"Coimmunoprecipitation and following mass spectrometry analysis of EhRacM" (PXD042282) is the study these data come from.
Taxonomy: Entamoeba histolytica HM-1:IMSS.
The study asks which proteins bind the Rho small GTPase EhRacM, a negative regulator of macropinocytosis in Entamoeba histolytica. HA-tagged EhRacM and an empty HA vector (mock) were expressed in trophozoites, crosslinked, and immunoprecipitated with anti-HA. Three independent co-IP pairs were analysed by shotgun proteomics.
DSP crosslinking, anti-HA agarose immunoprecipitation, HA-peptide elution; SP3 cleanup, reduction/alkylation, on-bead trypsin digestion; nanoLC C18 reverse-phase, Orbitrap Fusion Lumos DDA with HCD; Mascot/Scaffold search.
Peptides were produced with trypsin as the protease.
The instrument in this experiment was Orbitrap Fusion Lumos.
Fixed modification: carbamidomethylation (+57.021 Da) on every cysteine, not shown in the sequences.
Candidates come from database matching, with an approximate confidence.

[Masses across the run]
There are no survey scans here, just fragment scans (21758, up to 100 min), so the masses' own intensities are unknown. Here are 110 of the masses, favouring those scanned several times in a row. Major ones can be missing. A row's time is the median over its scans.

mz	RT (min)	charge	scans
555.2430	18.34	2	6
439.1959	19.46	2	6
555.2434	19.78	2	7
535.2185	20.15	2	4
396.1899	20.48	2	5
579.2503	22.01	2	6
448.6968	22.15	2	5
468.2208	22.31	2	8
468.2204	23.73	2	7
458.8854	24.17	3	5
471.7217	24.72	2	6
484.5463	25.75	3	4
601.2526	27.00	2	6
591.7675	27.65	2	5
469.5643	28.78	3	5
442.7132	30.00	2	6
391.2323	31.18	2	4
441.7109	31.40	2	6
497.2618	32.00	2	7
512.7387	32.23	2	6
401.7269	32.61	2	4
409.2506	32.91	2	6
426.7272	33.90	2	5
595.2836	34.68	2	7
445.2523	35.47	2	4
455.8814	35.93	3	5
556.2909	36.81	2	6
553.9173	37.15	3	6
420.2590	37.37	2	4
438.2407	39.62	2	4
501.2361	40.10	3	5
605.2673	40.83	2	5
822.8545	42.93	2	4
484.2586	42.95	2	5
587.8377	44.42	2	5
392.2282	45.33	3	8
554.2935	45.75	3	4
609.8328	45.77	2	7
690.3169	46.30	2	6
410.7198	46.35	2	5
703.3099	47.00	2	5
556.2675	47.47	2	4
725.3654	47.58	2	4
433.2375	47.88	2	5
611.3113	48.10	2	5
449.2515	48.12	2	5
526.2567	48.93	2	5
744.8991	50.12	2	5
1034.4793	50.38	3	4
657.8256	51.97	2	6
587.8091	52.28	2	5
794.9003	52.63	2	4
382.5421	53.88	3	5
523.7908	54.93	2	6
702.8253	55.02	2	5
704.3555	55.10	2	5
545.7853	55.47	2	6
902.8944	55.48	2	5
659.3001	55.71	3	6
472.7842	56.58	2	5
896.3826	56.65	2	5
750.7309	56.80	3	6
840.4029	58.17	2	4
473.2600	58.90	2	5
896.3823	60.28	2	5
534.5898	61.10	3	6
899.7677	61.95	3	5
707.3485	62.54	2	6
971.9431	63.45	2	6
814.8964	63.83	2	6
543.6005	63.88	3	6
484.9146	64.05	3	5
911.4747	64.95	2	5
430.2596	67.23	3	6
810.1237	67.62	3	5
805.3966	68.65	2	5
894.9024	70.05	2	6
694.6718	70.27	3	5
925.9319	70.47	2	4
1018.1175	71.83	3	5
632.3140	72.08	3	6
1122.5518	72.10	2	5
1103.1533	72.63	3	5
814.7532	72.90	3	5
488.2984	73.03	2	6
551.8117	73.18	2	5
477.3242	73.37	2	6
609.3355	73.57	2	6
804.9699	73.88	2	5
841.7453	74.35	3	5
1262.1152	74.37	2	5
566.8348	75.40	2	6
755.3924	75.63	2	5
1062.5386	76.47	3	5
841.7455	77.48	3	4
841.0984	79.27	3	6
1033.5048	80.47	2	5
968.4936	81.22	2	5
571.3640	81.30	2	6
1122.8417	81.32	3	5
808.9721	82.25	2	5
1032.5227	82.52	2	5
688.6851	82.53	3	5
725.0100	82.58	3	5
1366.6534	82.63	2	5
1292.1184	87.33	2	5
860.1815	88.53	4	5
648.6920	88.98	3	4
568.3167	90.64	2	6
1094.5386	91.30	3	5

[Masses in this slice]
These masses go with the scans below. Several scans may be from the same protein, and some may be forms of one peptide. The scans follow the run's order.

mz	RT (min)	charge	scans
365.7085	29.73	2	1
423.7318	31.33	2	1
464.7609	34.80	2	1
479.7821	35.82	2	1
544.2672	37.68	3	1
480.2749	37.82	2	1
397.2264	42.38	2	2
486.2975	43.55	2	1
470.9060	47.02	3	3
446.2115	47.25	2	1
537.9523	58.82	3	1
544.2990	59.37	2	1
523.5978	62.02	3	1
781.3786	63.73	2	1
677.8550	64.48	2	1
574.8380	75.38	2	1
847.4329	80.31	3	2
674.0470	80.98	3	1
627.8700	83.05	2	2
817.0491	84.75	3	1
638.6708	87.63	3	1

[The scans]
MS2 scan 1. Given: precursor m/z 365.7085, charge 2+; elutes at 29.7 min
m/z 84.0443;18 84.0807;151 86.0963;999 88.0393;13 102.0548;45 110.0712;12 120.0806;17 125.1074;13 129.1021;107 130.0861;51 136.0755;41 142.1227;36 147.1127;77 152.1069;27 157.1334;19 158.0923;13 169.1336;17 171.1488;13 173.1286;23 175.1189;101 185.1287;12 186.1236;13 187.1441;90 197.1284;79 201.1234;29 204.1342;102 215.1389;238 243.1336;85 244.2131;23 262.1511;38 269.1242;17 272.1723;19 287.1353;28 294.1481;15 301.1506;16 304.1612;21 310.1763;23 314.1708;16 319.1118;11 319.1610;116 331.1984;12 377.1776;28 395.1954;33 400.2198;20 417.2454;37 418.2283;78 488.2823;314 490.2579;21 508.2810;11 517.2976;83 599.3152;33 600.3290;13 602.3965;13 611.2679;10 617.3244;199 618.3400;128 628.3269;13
Putative peptide: LENGIGK - 90%
From: Kinesin-like protein (EHI_140230, C4M471)
What each peak is: 86.0963 [L/I immonium], 488.2823 [y5], 215.1389 [a2], 617.3244 [y6], 84.0807 [K-NH3 immonium], 129.1021 [y1-H2O], 204.1342 [y2], 243.1336 [b2], 147.1127 [y1], 130.0861 [y1-NH3], 102.0548 [E immonium], 599.3152 [y6-H2O], 84.0443 [E-H2O immonium], 186.1236 [y2-H2O]

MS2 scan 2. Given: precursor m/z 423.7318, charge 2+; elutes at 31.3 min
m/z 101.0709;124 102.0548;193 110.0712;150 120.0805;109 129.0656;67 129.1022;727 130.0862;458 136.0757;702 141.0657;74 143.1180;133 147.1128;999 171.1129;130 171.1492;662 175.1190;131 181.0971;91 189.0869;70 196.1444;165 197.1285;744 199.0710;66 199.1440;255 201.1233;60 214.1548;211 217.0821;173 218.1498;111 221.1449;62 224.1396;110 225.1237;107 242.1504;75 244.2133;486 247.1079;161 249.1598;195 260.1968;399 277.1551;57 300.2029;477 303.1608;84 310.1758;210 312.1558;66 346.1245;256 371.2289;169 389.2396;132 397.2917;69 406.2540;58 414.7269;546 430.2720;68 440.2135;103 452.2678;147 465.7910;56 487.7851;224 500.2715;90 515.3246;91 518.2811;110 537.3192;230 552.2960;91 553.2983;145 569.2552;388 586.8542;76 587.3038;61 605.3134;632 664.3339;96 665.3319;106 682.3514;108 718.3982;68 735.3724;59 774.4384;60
Putative peptide: QLSEEIK - 99%
From: Ubiquitin-activating enzyme, putative (EHI_020270, C4M7T9)
What each peak is: 147.1128 [y1], 129.1022 [y1-H2O], 605.3134 [y5], 414.7269 [parent-H2O++], 130.0862 [y1-NH3], 260.1968 [y2], 569.2552 [b5-H2O], 346.1245 [int(SEE)], 214.1548 [a2], 102.0548 [E immonium], 371.2289 [y3-H2O], 389.2396 [y3], 101.0709 [a1], 224.1396 [b2-H2O], 518.2811 [y4], 225.1237 [b2-NH3], 440.2135 [b4-H2O], 500.2715 [y4-H2O], 303.1608 [y5++], 242.1504 [b2], 718.3982 [y6], 312.1558 [b3-NH3], 587.3038 [y5-H2O]

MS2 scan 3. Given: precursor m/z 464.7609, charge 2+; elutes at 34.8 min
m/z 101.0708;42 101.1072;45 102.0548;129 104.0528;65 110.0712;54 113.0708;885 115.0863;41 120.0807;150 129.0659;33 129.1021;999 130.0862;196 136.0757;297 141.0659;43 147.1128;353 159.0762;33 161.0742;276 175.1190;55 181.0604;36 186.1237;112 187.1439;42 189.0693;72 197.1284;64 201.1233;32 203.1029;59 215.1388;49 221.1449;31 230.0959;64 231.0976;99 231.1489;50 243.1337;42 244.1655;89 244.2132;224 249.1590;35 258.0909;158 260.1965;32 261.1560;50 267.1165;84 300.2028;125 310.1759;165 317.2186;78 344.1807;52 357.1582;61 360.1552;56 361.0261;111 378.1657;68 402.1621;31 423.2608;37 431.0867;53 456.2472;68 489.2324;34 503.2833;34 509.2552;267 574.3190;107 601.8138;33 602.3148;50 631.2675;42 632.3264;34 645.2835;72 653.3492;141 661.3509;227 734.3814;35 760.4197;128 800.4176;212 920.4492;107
Putative peptide: KFTEIYK - 99%
From: Ubiquitin-activating enzyme, putative (EHI_020270, C4M7T9)
What each peak is: 129.1021 [y1-H2O], 147.1128 [y1], 136.0757 [Y immonium], 800.4176 [y6], 130.0862 [y1-NH3], 310.1759 [y2], 120.0807 [F immonium], 653.3492 [y5], 102.0548 [E immonium], 456.2472 [parent-NH3++], 378.1657 [int(FTE)], 360.1552 [int(FTE-H2O)], 344.1807 [int(TEI)], 602.3148 [b5-NH3], 101.1072 [a1], 423.2608 [y3], 489.2324 [b4-NH3]
Another precursor seems to contribute: GMGKPCVSGAEGIK, 3+, precursor 464.23. Ions: 189.0693 [b2], 260.1965 [y2], 317.2186 [y3], 574.3190 [y6], 631.2675 [b6], 661.3509 [y7], 760.4197 [y8], 920.4492 [y9]

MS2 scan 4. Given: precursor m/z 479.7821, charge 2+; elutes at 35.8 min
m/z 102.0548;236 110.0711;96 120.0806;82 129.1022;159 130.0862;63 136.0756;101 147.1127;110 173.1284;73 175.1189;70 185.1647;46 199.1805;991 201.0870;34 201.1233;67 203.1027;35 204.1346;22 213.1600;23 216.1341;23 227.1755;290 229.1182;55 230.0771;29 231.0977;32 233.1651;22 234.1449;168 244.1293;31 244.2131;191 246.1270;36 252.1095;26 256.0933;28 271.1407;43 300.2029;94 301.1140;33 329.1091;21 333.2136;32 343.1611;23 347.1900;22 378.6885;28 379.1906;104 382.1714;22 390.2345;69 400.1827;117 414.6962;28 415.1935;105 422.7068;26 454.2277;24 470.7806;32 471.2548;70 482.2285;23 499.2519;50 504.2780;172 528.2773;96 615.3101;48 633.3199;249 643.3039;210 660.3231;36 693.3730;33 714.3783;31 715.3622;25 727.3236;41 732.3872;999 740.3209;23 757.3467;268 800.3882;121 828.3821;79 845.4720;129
Putative peptide: LIVENGVSK - 99%
From: Ubiquitin-activating enzyme, putative (EHI_020270, C4M7T9)
What each peak is: 732.3872 [y7], 199.1805 [a2], 227.1755 [b2], 633.3199 [y6], 102.0548 [E immonium], 504.2780 [y5], 234.1449 [y2], 129.1022 [y1-H2O], 845.4720 [y8], 400.1827 [int(VENG)], 147.1127 [y1], 390.2345 [y4], 201.1233 [int(VE-CO)], 130.0862 [y1-NH3], 229.1182 [int(VE)], 615.3101 [y6-H2O], 185.1647 [int(IV-CO)], 271.1407 [int(NGV)], 301.1140 [int(ENG)], 333.2136 [y3], 470.7806 [parent-H2O++], 244.1293 [y5-NH3++], 714.3783 [y7-H2O], 715.3622 [y7-NH3], 216.1341 [y2-H2O], 343.1611 [int(VEN)], 213.1600 [int(IV)]

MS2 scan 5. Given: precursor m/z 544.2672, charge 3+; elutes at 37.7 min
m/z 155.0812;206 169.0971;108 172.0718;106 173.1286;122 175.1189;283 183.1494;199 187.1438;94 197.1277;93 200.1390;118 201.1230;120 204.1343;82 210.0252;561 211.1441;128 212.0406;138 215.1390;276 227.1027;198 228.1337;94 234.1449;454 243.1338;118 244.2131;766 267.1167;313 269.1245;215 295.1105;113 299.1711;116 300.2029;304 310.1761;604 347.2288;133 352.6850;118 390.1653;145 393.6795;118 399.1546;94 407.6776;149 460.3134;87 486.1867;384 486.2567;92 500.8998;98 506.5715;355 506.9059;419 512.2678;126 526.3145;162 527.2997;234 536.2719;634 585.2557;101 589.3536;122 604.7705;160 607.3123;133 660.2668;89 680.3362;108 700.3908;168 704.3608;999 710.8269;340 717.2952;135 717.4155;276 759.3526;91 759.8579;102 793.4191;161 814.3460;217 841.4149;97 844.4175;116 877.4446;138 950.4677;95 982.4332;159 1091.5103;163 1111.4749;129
Putative peptide: LPGNSASYHPAPEYK - 99%
From: Ribosome biogenesis protein BOP1 homolog (EHI_163740, C4M3V4)
What each peak is: 704.3608 [y6], 536.2719 [y4], 310.1761 [y2], 506.9059 [y14+++ isotope], 506.5715 [y14+++], 710.8269 [y13++], 269.1245 [int(PGN)], 183.1494 [a2], 1091.5103 [y9], 390.1653 [int(PEY)], 607.3123 [y5], 211.1441 [b2], 352.6850 [y6++], 759.8579 [y14++ isotope], 841.4149 [y7], 759.3526 [y14++]

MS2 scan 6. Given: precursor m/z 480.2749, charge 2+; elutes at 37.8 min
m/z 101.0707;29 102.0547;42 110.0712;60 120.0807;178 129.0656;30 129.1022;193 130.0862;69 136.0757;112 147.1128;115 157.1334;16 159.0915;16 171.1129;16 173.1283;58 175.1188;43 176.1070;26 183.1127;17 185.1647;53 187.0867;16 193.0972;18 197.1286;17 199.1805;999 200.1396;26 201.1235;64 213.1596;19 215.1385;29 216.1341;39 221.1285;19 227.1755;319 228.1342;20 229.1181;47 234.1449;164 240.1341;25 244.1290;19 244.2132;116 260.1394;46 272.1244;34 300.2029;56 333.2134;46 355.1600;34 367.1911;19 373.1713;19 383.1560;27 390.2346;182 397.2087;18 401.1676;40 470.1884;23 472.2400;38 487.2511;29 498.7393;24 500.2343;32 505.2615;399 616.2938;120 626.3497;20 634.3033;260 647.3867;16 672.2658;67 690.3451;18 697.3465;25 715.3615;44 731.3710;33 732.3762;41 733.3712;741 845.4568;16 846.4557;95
Against scan 4, the neutral mass is about 0.99 Da heavier. Shared peaks include scan 4's b2, y1, y2, y3 and y4. Moved by the same mass: that scan's y5 to 505.2615, y6 to 634.3033, y7 to 733.3712, y8 to 846.4557.
Putative peptide: LIVEN[Deamidated]GVSK - 99%
From: Ubiquitin-activating enzyme, putative (EHI_020270, C4M7T9)
What each peak is: 199.1805 [a2], 733.3712 [y7], 505.2615 [y5], 227.1755 [b2], 634.3033 [y6], 129.1022 [y1-H2O], 390.2346 [y4], 234.1449 [y2], 616.2938 [y6-H2O], 147.1128 [y1], 846.4557 [y8], 130.0862 [y1-NH3], 201.1235 [int(VE-CO)], 185.1647 [int(IV-CO)], 229.1181 [int(VE)], 333.2134 [y3], 715.3615 [y7-H2O], 102.0547 [E immonium], 401.1676 [int(VEN[Deamidated]G)], 216.1341 [y2-H2O], 272.1244 [int(N[Deamidated]GV)], 487.2511 [y5-H2O], 213.1596 [int(IV)], 244.1290 [y5-H2O++], 367.1911 [y7++]

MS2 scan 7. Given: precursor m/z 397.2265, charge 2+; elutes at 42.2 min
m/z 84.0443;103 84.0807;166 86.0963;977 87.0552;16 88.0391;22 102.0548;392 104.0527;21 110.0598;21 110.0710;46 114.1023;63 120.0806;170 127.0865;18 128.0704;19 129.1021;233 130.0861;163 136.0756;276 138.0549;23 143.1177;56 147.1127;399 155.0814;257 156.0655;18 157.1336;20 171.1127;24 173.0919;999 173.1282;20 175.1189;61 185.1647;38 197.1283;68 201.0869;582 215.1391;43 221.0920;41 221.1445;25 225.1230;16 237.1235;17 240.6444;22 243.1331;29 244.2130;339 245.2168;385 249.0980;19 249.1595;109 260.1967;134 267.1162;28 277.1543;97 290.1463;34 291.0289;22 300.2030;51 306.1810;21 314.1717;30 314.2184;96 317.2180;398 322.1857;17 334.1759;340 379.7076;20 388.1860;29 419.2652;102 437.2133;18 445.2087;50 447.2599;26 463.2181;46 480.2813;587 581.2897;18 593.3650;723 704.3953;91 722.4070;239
Putative peptide: AEIYGIK - 99%
From: Ubiquitin-activating enzyme, putative (EHI_020270, C4M7T9)
What each peak is: 173.0919 [a2], 86.0963 [L/I immonium], 593.3650 [y5], 480.2813 [y4], 201.0869 [b2], 147.1127 [y1], 317.2180 [y3], 102.0548 [E immonium], 334.1759 [int(IYG)], 136.0756 [Y immonium], 722.4070 [y6], 129.1021 [y1-H2O], 84.0807 [K-NH3 immonium], 130.0861 [y1-NH3], 260.1967 [y2], 249.1595 [int(IY-CO)], 84.0443 [E-H2O immonium], 277.1543 [int(IY)], 704.3953 [y6-H2O], 143.1177 [int(GI-CO)], 463.2181 [int(EIYG)], 215.1391 [int(EI-CO)], 221.0920 [int(YG)], 314.1717 [b3], 243.1331 [int(EI)], 447.2599 [int(IYGI)], 171.1127 [int(GI)], 240.6444 [y4++], 225.1230 [int(EI-H2O)]

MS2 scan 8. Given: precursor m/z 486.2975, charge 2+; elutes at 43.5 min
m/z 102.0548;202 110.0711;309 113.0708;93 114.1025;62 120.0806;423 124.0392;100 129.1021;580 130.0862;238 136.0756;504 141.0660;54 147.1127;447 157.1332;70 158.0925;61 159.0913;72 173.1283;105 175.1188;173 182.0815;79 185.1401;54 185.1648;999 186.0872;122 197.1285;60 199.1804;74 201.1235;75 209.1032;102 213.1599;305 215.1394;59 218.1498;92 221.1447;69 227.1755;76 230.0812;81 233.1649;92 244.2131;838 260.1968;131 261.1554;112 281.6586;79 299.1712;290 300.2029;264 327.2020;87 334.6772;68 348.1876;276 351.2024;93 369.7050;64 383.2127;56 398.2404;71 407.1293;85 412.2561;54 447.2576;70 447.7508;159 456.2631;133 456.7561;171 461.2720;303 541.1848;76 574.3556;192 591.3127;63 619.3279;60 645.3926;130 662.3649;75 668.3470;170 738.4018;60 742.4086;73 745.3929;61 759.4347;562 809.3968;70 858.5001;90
Putative peptide: LVNAIISNK - 99%
From: Ribosome biogenesis protein BOP1 homolog (EHI_163740, C4M3V4)
What each peak is: 185.1648 [a2], 129.1021 [y1-H2O], 759.4347 [y7], 147.1127 [y1], 213.1599 [b2], 461.2720 [y4], 299.1712 [int(NAI)], 348.1876 [y3], 130.0862 [y1-NH3], 574.3556 [y5], 645.3926 [y6], 261.1554 [y2], 858.5001 [y8], 327.2020 [b3], 742.4086 [y7-NH3], 398.2404 [b4], 412.2561 [int(NAII)]

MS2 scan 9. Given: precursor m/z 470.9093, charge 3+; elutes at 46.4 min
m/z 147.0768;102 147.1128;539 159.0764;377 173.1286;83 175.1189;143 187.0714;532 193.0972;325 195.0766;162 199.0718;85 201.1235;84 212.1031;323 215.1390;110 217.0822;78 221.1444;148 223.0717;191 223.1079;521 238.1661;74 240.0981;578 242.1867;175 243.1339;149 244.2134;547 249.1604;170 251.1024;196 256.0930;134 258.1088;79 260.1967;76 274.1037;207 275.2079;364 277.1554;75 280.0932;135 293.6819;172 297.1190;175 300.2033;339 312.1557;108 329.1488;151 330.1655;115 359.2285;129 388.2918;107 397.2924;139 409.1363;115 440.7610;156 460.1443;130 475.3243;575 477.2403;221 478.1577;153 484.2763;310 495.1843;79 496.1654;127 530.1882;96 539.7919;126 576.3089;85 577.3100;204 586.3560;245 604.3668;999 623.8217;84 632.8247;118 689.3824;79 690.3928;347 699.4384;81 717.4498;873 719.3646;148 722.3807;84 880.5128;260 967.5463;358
Putative peptide: EQGESYLESLKK - 99%
From: Ubiquitin-activating enzyme, putative (EHI_020270, C4M7T9)
What each peak is: 604.3668 [y5], 717.4498 [y6], 240.0981 [b2-H2O], 475.3243 [y4], 147.1128 [y1], 187.0714 [int(GE)], 223.1079 [int(SY-CO)], 159.0764 [int(GE-CO)], 275.2079 [y2], 967.5463 [y8], 484.2763 [y8++], 880.5128 [y7], 586.3560 [y5-H2O], 274.1037 [int(GES)], 577.3100 [y10++], 251.1024 [int(SY)], 242.1867 [int(LK)], 297.1190 [b3-H2O], 293.6819 [y5-H2O++], 249.1604 [int(YL-CO)], 440.7610 [y7++], 243.1339 [int(LE)], 256.0930 [int(GES-H2O)], 359.2285 [y6++], 539.7919 [y9-H2O++], 632.8247 [y11-NH3++], 330.1655 [int(LES)], 215.1390 [int(LE-CO)], 312.1557 [int(LES-H2O)], 388.2918 [y3], 199.0718 [int(ES-H2O)], 201.1235 [int(SL)], 173.1286 [int(SL-CO)], 699.4384 [y6-H2O], 258.1088 [b2], 217.0822 [int(ES)], 277.1554 [int(YL)], 238.1661 [y4++]

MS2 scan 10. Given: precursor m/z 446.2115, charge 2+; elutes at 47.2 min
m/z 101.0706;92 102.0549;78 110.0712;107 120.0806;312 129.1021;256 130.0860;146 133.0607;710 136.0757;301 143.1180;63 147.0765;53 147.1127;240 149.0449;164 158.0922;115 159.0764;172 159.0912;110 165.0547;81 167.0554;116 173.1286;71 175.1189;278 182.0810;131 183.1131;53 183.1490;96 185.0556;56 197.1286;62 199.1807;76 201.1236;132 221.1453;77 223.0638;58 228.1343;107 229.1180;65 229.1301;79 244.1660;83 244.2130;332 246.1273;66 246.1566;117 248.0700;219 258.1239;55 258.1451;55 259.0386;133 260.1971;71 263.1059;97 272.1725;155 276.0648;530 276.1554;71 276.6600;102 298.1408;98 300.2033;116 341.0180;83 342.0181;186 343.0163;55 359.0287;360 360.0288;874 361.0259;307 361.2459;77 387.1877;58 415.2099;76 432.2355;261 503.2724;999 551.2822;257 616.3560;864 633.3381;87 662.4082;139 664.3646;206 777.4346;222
Putative peptide: DCIAWAR - 99%
From: Ubiquitin-activating enzyme, putative (EHI_020270, C4M7T9)
What each peak is: 503.2724 [y4], 616.3560 [y5], 276.0648 [b2], 175.1189 [y1], 432.2355 [y3], 248.0700 [a2], 246.1566 [y2], 158.0922 [y1-NH3], 159.0912 [W immonium], 229.1301 [y2-NH3], 415.2099 [y3-NH3]

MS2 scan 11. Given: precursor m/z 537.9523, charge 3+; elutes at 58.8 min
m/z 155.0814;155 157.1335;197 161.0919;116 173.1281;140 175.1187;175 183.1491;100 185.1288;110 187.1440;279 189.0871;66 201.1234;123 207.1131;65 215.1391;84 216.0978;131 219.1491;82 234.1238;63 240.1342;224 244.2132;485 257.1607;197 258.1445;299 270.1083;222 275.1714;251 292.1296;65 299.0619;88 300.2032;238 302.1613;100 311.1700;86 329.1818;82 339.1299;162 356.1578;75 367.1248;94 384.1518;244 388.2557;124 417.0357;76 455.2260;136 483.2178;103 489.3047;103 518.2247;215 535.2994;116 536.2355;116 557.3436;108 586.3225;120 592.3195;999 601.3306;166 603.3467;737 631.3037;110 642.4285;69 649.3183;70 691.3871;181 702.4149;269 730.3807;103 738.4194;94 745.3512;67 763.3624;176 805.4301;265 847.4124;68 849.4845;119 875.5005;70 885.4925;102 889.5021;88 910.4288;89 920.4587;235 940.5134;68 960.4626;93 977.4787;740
Putative peptide: EKYDINFVNTIQK - 99%
From: Ubiquitin-activating enzyme, putative (EHI_020270, C4M7T9)
What each peak is: 603.3467 [y5], 258.1445 [b2], 702.4149 [y6], 275.1714 [y2], 240.1342 [b2-H2O], 518.2247 [b4-H2O], 257.1607 [y2-H2O], 763.3624 [b6], 388.2557 [y3], 586.3225 [y5-NH3], 849.4845 [y7], 536.2355 [b4], 631.3037 [b5-H2O], 489.3047 [y4], 910.4288 [b7], 311.1700 [int(NTI-H2O)], 329.1818 [int(NTI)], 649.3183 [b5], 745.3512 [b6-H2O]

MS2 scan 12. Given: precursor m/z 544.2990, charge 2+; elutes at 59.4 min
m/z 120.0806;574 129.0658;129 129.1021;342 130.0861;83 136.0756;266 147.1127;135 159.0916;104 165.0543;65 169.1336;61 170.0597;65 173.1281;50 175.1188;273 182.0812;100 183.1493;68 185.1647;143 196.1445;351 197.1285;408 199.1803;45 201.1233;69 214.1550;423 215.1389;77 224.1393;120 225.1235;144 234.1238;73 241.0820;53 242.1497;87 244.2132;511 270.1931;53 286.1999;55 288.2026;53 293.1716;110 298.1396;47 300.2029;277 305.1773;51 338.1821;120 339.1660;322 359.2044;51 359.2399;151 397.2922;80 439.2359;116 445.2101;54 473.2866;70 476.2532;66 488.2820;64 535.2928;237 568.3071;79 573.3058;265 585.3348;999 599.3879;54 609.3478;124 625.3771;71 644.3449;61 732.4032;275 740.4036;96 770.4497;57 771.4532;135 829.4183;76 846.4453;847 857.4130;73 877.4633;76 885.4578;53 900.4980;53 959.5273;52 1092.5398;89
Putative peptide: QINFPEAIR - 99%
From: Ribosome biogenesis protein BOP1 homolog (EHI_163740, C4M3V4)
What each peak is: 585.3348 [y5], 846.4453 [y7], 120.0806 [F immonium], 214.1550 [a2], 339.1660 [b3-NH3], 732.4032 [y6], 175.1188 [y1], 535.2928 [parent-H2O++], 359.2399 [y3], 225.1235 [b2-NH3], 338.1821 [b3-H2O], 224.1393 [b2-H2O], 293.1716 [y5++], 242.1497 [b2], 568.3071 [y5-NH3], 829.4183 [y7-NH3], 488.2820 [y4], 445.2101 [int(FPEA)], 288.2026 [y2], 270.1931 [y2-H2O], 959.5273 [y8], 298.1396 [int(PEA)]

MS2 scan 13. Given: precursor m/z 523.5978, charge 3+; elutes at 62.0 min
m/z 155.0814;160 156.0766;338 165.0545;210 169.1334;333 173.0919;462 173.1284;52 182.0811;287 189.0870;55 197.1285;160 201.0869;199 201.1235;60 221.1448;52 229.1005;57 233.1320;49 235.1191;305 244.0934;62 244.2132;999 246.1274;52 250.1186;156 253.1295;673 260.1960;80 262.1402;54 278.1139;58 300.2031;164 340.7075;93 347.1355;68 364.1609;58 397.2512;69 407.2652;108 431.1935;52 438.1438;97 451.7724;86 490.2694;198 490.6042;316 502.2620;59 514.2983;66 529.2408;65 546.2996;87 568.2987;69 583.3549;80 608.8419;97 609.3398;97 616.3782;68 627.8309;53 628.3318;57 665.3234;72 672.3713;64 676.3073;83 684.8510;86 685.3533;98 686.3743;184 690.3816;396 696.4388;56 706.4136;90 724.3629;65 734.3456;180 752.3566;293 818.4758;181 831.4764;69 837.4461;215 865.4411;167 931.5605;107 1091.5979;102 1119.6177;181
Putative peptide: AENYCIKPADFLK - 99%
From: Ubiquitin-activating enzyme, putative (EHI_020270, C4M7T9)
What each peak is: 173.0919 [a2], 690.3816 [y6], 201.0869 [b2], 818.4758 [y7], 407.2652 [y3], 931.5605 [y8], 1091.5979 [y9], 685.3533 [y11++ isotope], 438.1438 [int(NYC)], 546.2996 [y9++], 684.8510 [y11++], 260.1960 [y2], 672.3713 [y6-H2O], 628.3318 [y10++ isotope], 627.8309 [y10++], 431.1935 [int(PADF)]

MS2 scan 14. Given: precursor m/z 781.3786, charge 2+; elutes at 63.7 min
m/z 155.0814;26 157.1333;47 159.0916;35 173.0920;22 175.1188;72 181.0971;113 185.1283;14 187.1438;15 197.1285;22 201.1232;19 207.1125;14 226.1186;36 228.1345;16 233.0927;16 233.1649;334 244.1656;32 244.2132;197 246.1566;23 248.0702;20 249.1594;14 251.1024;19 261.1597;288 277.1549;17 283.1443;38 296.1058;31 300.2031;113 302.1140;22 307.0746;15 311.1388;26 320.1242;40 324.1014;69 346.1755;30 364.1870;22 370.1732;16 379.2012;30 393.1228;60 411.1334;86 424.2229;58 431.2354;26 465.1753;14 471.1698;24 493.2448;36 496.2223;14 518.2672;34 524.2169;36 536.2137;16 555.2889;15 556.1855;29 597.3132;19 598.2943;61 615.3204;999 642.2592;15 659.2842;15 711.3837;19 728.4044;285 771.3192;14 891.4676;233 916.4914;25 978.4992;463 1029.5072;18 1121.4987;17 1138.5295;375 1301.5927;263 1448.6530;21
Putative peptide: LFYCSYLPSGQAR - 99%
From: Ubiquitin-activating enzyme, putative (EHI_020270, C4M7T9)
What each peak is: 615.3204 [y6], 978.4992 [y9], 1138.5295 [y10], 233.1649 [a2], 261.1597 [b2], 728.4044 [y7], 1301.5927 [y11], 891.4676 [y8], 411.1334 [int(YCS)], 175.1188 [y1], 324.1014 [int(YC)], 598.2943 [y6-NH3], 393.1228 [int(YCS-H2O)], 424.2229 [b3], 283.1443 [int(FY-CO)], 524.2169 [int(CSYL)], 518.2672 [y5], 296.1058 [int(YC-CO)], 346.1755 [int(SYL-H2O)], 311.1388 [int(FY)], 431.2354 [y4], 471.1698 [int(FYC)], 246.1566 [y2], 364.1870 [int(SYL)], 1448.6530 [y12], 248.0702 [int(CS)], 251.1024 [int(SY)], 597.3132 [y6-H2O], 711.3837 [y7-NH3], 277.1549 [int(YL)], 1121.4987 [y10-NH3], 370.1732 [int(PSGQ)], 233.0927 [int(SY-H2O)], 249.1594 [int(YL-CO)]

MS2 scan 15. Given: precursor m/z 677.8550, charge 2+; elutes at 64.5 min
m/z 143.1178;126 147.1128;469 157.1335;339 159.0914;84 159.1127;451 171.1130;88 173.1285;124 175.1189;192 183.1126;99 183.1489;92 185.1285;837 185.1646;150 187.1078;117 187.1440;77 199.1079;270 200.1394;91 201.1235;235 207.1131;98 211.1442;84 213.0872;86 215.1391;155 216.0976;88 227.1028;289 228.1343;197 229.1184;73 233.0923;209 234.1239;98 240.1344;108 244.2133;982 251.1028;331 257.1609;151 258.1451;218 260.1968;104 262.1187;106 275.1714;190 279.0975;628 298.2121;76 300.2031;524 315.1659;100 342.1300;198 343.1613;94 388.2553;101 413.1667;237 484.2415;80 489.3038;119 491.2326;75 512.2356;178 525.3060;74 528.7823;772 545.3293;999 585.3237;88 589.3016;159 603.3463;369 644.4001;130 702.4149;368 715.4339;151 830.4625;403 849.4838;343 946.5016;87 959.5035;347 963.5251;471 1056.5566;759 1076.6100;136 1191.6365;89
Relative to scan 11, the neutral mass is about 257.14 Da lighter. The peaks in common include scan 11's y2, y3, y4, y5, y6 and y7. Moved by the same mass: that scan's b4 to 279.0975 (b2 here).
Putative peptide: YDINFVNTIQK - 99%
From: Ubiquitin-activating enzyme, putative (EHI_020270, C4M7T9)
What each peak is: 279.0975 [b2], 963.5251 [y8], 147.1128 [y1], 603.3463 [y5], 702.4149 [y6], 849.4838 [y7], 251.1028 [a2], 258.1451 [y2-NH3], 275.1714 [y2], 257.1609 [y2-H2O], 1076.6100 [y9], 489.3038 [y4], 388.2553 [y3], 315.1659 [int(VNT)], 343.1613 [int(DIN)], 1191.6365 [y10], 946.5016 [y8-NH3]
Another precursor seems to contribute: LALPEDAVPSTLK, 2+, precursor 677.39. Ions: 185.1285 [b2], 260.1968 [y2], 298.2121 [b3], 545.3293 [y5], 644.4001 [y6], 715.4339 [y7], 830.4625 [y8], 959.5035 [y9], 1056.5566 [y10]

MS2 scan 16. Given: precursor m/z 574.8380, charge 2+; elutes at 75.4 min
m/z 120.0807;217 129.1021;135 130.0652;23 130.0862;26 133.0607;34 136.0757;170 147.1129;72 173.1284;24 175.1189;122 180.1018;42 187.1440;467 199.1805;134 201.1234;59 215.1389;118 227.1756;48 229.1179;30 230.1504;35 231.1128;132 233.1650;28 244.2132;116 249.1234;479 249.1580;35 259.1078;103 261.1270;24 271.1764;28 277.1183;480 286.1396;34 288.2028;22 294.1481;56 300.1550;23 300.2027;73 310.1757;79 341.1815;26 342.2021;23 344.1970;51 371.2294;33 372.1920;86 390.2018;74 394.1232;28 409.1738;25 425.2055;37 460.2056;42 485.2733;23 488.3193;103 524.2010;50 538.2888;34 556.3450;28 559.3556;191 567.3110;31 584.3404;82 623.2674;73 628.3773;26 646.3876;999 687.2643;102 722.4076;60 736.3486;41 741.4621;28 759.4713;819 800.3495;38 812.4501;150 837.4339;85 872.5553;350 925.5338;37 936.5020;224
Putative peptide: EFIISASLLR - 99%
From: Ubiquitin-activating enzyme, putative (EHI_020270, C4M7T9)
What each peak is: 646.3876 [y6], 759.4713 [y7], 277.1183 [b2], 249.1234 [a2], 872.5553 [y8], 120.0807 [F immonium], 559.3556 [y5], 199.1805 [int(II-CO)], 175.1189 [y1], 488.3193 [y4], 259.1078 [b2-H2O], 372.1920 [b3-H2O], 390.2018 [b3], 201.1234 [int(IS)], 227.1756 [int(II)], 271.1764 [y2-NH3], 741.4621 [y7-H2O], 628.3773 [y6-H2O], 173.1284 [int(IS-CO)], 485.2733 [b4-H2O], 288.2028 [y2]
Another precursor seems to contribute: KIENVLDILYDDM[Oxidation]K, 3+, precursor 575.63. Ions: 147.1129 [y1], 294.1481 [y2], 371.2294 [b3], 409.1738 [y3], 524.2010 [y4], 584.3404 [b5], 687.2643 [y5], 800.3495 [y6], 812.4501 [b7], 925.5338 [b8]

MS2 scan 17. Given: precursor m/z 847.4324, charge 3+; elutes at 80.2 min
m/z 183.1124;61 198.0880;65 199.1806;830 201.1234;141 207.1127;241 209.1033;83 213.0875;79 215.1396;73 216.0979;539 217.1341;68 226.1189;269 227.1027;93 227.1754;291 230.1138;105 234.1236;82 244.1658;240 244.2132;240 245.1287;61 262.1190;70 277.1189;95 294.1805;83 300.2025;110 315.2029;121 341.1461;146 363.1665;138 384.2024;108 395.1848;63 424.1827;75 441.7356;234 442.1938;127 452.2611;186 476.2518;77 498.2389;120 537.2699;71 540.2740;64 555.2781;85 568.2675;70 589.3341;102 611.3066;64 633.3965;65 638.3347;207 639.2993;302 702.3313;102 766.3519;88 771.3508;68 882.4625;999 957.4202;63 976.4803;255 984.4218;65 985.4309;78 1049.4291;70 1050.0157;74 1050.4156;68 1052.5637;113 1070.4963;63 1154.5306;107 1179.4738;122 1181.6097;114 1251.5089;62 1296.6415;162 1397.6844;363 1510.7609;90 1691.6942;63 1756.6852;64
Putative peptide: LITNFPENTITDEGIPFWHAPK - 99%
From: Ubiquitin-activating enzyme, putative (EHI_020270, C4M7T9)
What each peak is: 882.4625 [y7], 199.1806 [a2], 216.0979 [int(TN)], 1397.6844 [y12], 639.2993 [int(PFWHA)], 227.1754 [b2], 976.4803 [y17++], 244.1658 [y2], 441.7356 [y7++], 638.3347 [y5], 452.2611 [y4], 1296.6415 [y11], 341.1461 [int(PEN)], 363.1665 [int(TNF)], 442.1938 [int(PENT)], 315.2029 [y3], 1181.6097 [y10], 1052.5637 [y9], 589.3341 [b5], 227.1027 [int(PE)], 1510.7609 [y13], 555.2781 [int(PENTI)], 209.1033 [int(HA)], 234.1236 [int(NF-CO)], 476.2518 [int(ITNF)], 1050.0157 [y18++], 215.1396 [int(IT)], 568.2675 [int(PFWH)], 262.1190 [int(NF)], 217.1341 [int(FP-CO)], 198.0880 [int(TN-H2O)], 395.1848 [int(WHA)], 245.1287 [int(FP)]

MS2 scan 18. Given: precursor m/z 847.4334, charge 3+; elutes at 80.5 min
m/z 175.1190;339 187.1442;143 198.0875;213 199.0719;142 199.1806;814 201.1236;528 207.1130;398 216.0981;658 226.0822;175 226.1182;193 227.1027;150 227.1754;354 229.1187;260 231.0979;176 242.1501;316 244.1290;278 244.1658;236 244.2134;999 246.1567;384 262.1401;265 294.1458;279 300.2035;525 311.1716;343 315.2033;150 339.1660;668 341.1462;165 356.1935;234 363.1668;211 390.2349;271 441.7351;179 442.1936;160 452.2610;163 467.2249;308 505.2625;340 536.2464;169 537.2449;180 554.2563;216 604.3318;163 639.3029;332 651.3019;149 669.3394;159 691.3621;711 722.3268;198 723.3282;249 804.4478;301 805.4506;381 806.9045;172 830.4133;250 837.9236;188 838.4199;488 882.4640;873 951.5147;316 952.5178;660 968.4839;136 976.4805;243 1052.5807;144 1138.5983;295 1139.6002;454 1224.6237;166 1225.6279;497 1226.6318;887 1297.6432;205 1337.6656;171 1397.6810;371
Same precursor as scan 17 and at about the same time. The peaks in common include scan 17's b2, y2, y3, y4, y7, y7++, y12 and y17++.
Putative peptide: LITNFPENTITDEGIPFWHAPK - 90%
From: Ubiquitin-activating enzyme, putative (EHI_020270, C4M7T9)
What each peak is: 1226.6318 [b11-H2O], 882.4640 [y7], 199.1806 [a2], 1397.6810 [y12], 227.1754 [b2], 639.3029 [int(PFWHA)], 976.4805 [y17++], 244.1658 [y2], 363.1668 [int(TNF)], 441.7351 [y7++], 341.1462 [int(PEN)], 452.2610 [y4], 442.1936 [int(PENT)], 315.2033 [y3]

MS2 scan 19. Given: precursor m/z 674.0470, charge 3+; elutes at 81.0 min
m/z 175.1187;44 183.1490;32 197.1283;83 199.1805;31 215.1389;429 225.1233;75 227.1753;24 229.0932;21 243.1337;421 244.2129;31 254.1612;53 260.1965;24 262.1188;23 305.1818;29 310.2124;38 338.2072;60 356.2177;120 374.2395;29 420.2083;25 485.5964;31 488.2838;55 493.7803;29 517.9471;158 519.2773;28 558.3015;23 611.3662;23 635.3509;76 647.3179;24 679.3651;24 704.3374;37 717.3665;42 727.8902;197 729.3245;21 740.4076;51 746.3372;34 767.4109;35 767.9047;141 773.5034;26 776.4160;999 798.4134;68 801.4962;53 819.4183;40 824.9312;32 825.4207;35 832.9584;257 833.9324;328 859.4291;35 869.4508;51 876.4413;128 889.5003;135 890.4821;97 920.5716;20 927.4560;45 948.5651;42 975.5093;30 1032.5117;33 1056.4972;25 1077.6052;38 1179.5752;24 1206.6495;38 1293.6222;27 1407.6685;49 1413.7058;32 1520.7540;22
Putative peptide: ELILPPLEELRPFPSNR - 99%
From: Ribosome biogenesis protein BOP1 homolog (EHI_163740, C4M3V4)
What each peak is: 776.4160 [y13++], 215.1389 [a2], 243.1337 [b2], 832.9584 [y14++], 727.8902 [y12++], 767.9047 [y13-NH3++], 889.5003 [y15++], 356.2177 [b3], 225.1233 [b2-H2O], 338.2072 [b3-H2O], 254.1612 [int(RP)], 175.1187 [y1], 717.3665 [y6], 767.4109 [y13-H2O++], 199.1805 [int(LI-CO)], 493.7803 [y8++], 679.3651 [y11++], 227.1753 [int(LI)], 558.3015 [y9++]
Another precursor seems to contribute: ELIPRPLFEEYFNNIK, 3+, precursor 674.70. Ions: 260.1965 [y2], 374.2395 [y3], 488.2838 [y4], 635.3509 [y5], 798.4134 [y6], 927.4560 [y7], 1056.4972 [y8], 1413.7058 [y11]

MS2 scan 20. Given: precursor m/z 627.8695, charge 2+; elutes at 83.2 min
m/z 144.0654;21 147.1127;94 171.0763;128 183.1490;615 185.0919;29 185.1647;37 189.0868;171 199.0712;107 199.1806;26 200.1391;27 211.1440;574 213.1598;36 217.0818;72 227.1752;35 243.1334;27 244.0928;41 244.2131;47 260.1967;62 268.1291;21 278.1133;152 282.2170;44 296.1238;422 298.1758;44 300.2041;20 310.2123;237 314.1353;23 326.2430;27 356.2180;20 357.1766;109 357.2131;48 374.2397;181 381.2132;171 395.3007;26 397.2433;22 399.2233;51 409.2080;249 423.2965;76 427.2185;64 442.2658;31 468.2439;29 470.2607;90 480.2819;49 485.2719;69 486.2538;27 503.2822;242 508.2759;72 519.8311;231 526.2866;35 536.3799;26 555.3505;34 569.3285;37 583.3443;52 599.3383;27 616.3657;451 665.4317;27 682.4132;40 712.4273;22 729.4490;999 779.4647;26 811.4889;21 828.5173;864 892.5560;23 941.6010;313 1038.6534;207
Putative peptide: ESPLVLLENLK - 99%
From: Ubiquitin-activating enzyme, putative (EHI_020270, C4M7T9)
What each peak is: 729.4490 [y6], 828.5173 [y7], 183.1490 [int(PL-CO)], 211.1440 [int(PL)], 616.3657 [y5], 296.1238 [b3-H2O], 941.6010 [y8], 409.2080 [b4-H2O], 503.2822 [y4], 310.2123 [int(PLV)], 519.8311 [y9++], 1038.6534 [y9], 374.2397 [y3], 189.0868 [a2], 357.1766 [int(LEN)], 199.0712 [b2-H2O], 147.1127 [y1], 470.2607 [int(LLEN)], 423.2965 [int(PLVL)], 217.0818 [b2], 508.2759 [b5-H2O], 485.2719 [y4-H2O], 427.2185 [b4], 260.1967 [y2], 399.2233 [a4], 357.2131 [y3-NH3], 298.1758 [int(SPL)], 244.0928 [int(EN)], 185.1647 [int(LV-CO)], 213.1598 [int(LV)], 526.2866 [b5], 227.1752 [int(LL)], 185.0919 [int(SP)], 599.3383 [y5-NH3], 243.1334 [int(LE)], 326.2430 [int(LVL)], 486.2538 [y4-NH3], 199.1806 [int(LL-CO)], 536.3799 [int(PLVLL)], 314.1353 [b3], 712.4273 [y6-NH3], 397.2433 [int(SPLV)], 811.4889 [y7-NH3], 356.2180 [int(LLE)]

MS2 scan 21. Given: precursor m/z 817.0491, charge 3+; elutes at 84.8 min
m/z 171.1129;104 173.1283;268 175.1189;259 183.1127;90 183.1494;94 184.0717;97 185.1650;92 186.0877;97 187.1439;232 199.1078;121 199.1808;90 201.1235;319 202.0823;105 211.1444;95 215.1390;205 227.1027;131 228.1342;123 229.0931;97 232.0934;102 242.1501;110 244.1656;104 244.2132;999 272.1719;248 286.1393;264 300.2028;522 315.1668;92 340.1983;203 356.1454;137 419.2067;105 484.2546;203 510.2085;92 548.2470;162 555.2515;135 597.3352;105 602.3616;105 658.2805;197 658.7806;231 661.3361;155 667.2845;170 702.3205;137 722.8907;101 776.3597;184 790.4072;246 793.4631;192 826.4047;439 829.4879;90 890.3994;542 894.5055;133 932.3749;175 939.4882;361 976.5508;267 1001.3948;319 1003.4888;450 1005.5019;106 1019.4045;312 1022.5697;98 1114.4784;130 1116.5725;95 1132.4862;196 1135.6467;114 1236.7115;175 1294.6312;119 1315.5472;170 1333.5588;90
Putative peptide: HTSQTFDDSINSLINDLEM[Oxidation]PR - 99%
From: Uncharacterized protein (EHI_091520, C4M9E0)
What each peak is: 890.3994 [y7], 1003.4888 [y8], 826.4047 [y7-CH4SO], 939.4882 [y8-CH4SO], 1001.3948 [b9-H2O], 1019.4045 [b9], 175.1189 [y1], 272.1719 [y2], 658.7806 [b12-NH3++], 484.2546 [y4-CH4SO], 658.2805 [b12-H2O++], 1132.4862 [b10], 776.3597 [y6], 932.3749 [b8], 1315.5472 [b12-H2O], 667.2845 [b12++], 548.2470 [y4], 661.3361 [y5], 702.3205 [b6], 555.2515 [b5], 1114.4784 [b10-H2O], 419.2067 [y3], 597.3352 [y5-CH4SO], 1116.5725 [y9], 510.2085 [b9++], 315.1668 [int(SIN)], 1333.5588 [b12]

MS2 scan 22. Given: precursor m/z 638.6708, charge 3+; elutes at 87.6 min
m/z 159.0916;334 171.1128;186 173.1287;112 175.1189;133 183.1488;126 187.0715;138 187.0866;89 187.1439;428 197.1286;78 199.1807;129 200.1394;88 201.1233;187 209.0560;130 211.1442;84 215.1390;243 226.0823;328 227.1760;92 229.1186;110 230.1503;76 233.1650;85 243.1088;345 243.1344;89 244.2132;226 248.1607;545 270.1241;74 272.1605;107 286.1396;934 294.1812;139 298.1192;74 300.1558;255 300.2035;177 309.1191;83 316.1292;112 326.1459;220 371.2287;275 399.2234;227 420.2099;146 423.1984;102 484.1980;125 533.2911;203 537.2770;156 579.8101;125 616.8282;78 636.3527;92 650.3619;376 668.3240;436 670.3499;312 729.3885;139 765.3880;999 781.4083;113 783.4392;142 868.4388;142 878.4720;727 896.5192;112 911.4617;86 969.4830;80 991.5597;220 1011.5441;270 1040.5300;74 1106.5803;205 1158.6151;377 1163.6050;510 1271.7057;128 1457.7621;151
Putative peptide: NQTLGEIFDLLHLGDTK - 99%
From: Uncharacterized protein (EHI_068740, C4LU64)
What each peak is: 286.1396 [int(LGD)], 248.1607 [y2], 1158.6151 [y10], 243.1088 [b2], 226.0823 [b2-NH3], 670.3499 [y6], 1011.5441 [y9], 300.1558 [int(LGE)], 326.1459 [b3-H2O], 533.2911 [y5], 1457.7621 [y13], 420.2099 [y4], 783.4392 [y7], 729.3885 [y13++], 1271.7057 [y11], 579.8101 [y10++], 896.5192 [y8], 272.1605 [int(TLG)], 423.1984 [int(HLGD)], 636.3527 [y11++], 230.1503 [y2-H2O]
Another precursor seems to contribute: EWWYPLATSISGTEFK, 3+, precursor 638.98. Ions: 294.1812 [y2], 316.1292 [b2], 668.3240 [y6], 781.4083 [y7], 868.4388 [y8], 969.4830 [y9], 1040.5300 [y10]

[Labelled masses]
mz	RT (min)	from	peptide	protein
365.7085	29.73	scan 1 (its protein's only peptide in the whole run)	LENGIGK	Kinesin-like protein (C4M471) (rests on one peptide)
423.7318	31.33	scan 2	QLSEEIK	Ubiquitin-activating enzyme, putative (C4M7T9)
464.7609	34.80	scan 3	KFTEIYK	Ubiquitin-activating enzyme, putative (C4M7T9)
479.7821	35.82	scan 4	LIVENGVSK	Ubiquitin-activating enzyme, putative (C4M7T9)
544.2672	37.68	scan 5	LPGNSASYHPAPEYK	Ribosome biogenesis protein BOP1 homolog (C4M3V4)
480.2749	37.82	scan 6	LIVEN[Deamidated]GVSK	Ubiquitin-activating enzyme, putative (C4M7T9)
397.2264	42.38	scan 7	AEIYGIK	Ubiquitin-activating enzyme, putative (C4M7T9)
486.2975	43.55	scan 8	LVNAIISNK	Ribosome biogenesis protein BOP1 homolog (C4M3V4)
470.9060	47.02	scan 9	EQGESYLESLKK	Ubiquitin-activating enzyme, putative (C4M7T9)
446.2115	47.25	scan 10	DCIAWAR	Ubiquitin-activating enzyme, putative (C4M7T9)
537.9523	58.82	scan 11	EKYDINFVNTIQK	Ubiquitin-activating enzyme, putative (C4M7T9)
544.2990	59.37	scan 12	QINFPEAIR	Ribosome biogenesis protein BOP1 homolog (C4M3V4)
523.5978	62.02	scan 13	AENYCIKPADFLK	Ubiquitin-activating enzyme, putative (C4M7T9)
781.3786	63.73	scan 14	LFYCSYLPSGQAR	Ubiquitin-activating enzyme, putative (C4M7T9)
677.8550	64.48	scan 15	YDINFVNTIQK	Ubiquitin-activating enzyme, putative (C4M7T9)
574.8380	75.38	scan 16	EFIISASLLR	Ubiquitin-activating enzyme, putative (C4M7T9)
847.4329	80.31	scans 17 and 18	LITNFPENTITDEGIPFWHAPK	Ubiquitin-activating enzyme, putative (C4M7T9)
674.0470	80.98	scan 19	ELILPPLEELRPFPSNR	Ribosome biogenesis protein BOP1 homolog (C4M3V4)
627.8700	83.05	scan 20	ESPLVLLENLK	Ubiquitin-activating enzyme, putative (C4M7T9)
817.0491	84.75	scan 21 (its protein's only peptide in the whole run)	HTSQTFDDSINSLINDLEM[Oxidation]PR	Uncharacterized protein (C4M9E0) (rests on one peptide)
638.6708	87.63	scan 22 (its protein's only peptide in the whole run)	NQTLGEIFDLLHLGDTK	Uncharacterized protein (C4LU64) (rests on one peptide)

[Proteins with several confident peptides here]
- Scans 2, 3, 4, 6, 7, 9, 10, 11, 13, 14, 15, 16, 17, 18 and 20: 13 peptides of Ubiquitin-activating enzyme, putative (EHI_020270, C4M7T9). These scans cover residues 618-649, 656-697, 714-730, 764-770, 803-815, 923-935 and 939-945 of its 984 residues.
- Scans 5, 8, 12 and 19: 4 peptides of Ribosome biogenesis protein BOP1 homolog (EHI_163740, C4M3V4). These scans cover residues 92-100, 189-203, 252-268 and 312-320 of its 605 residues.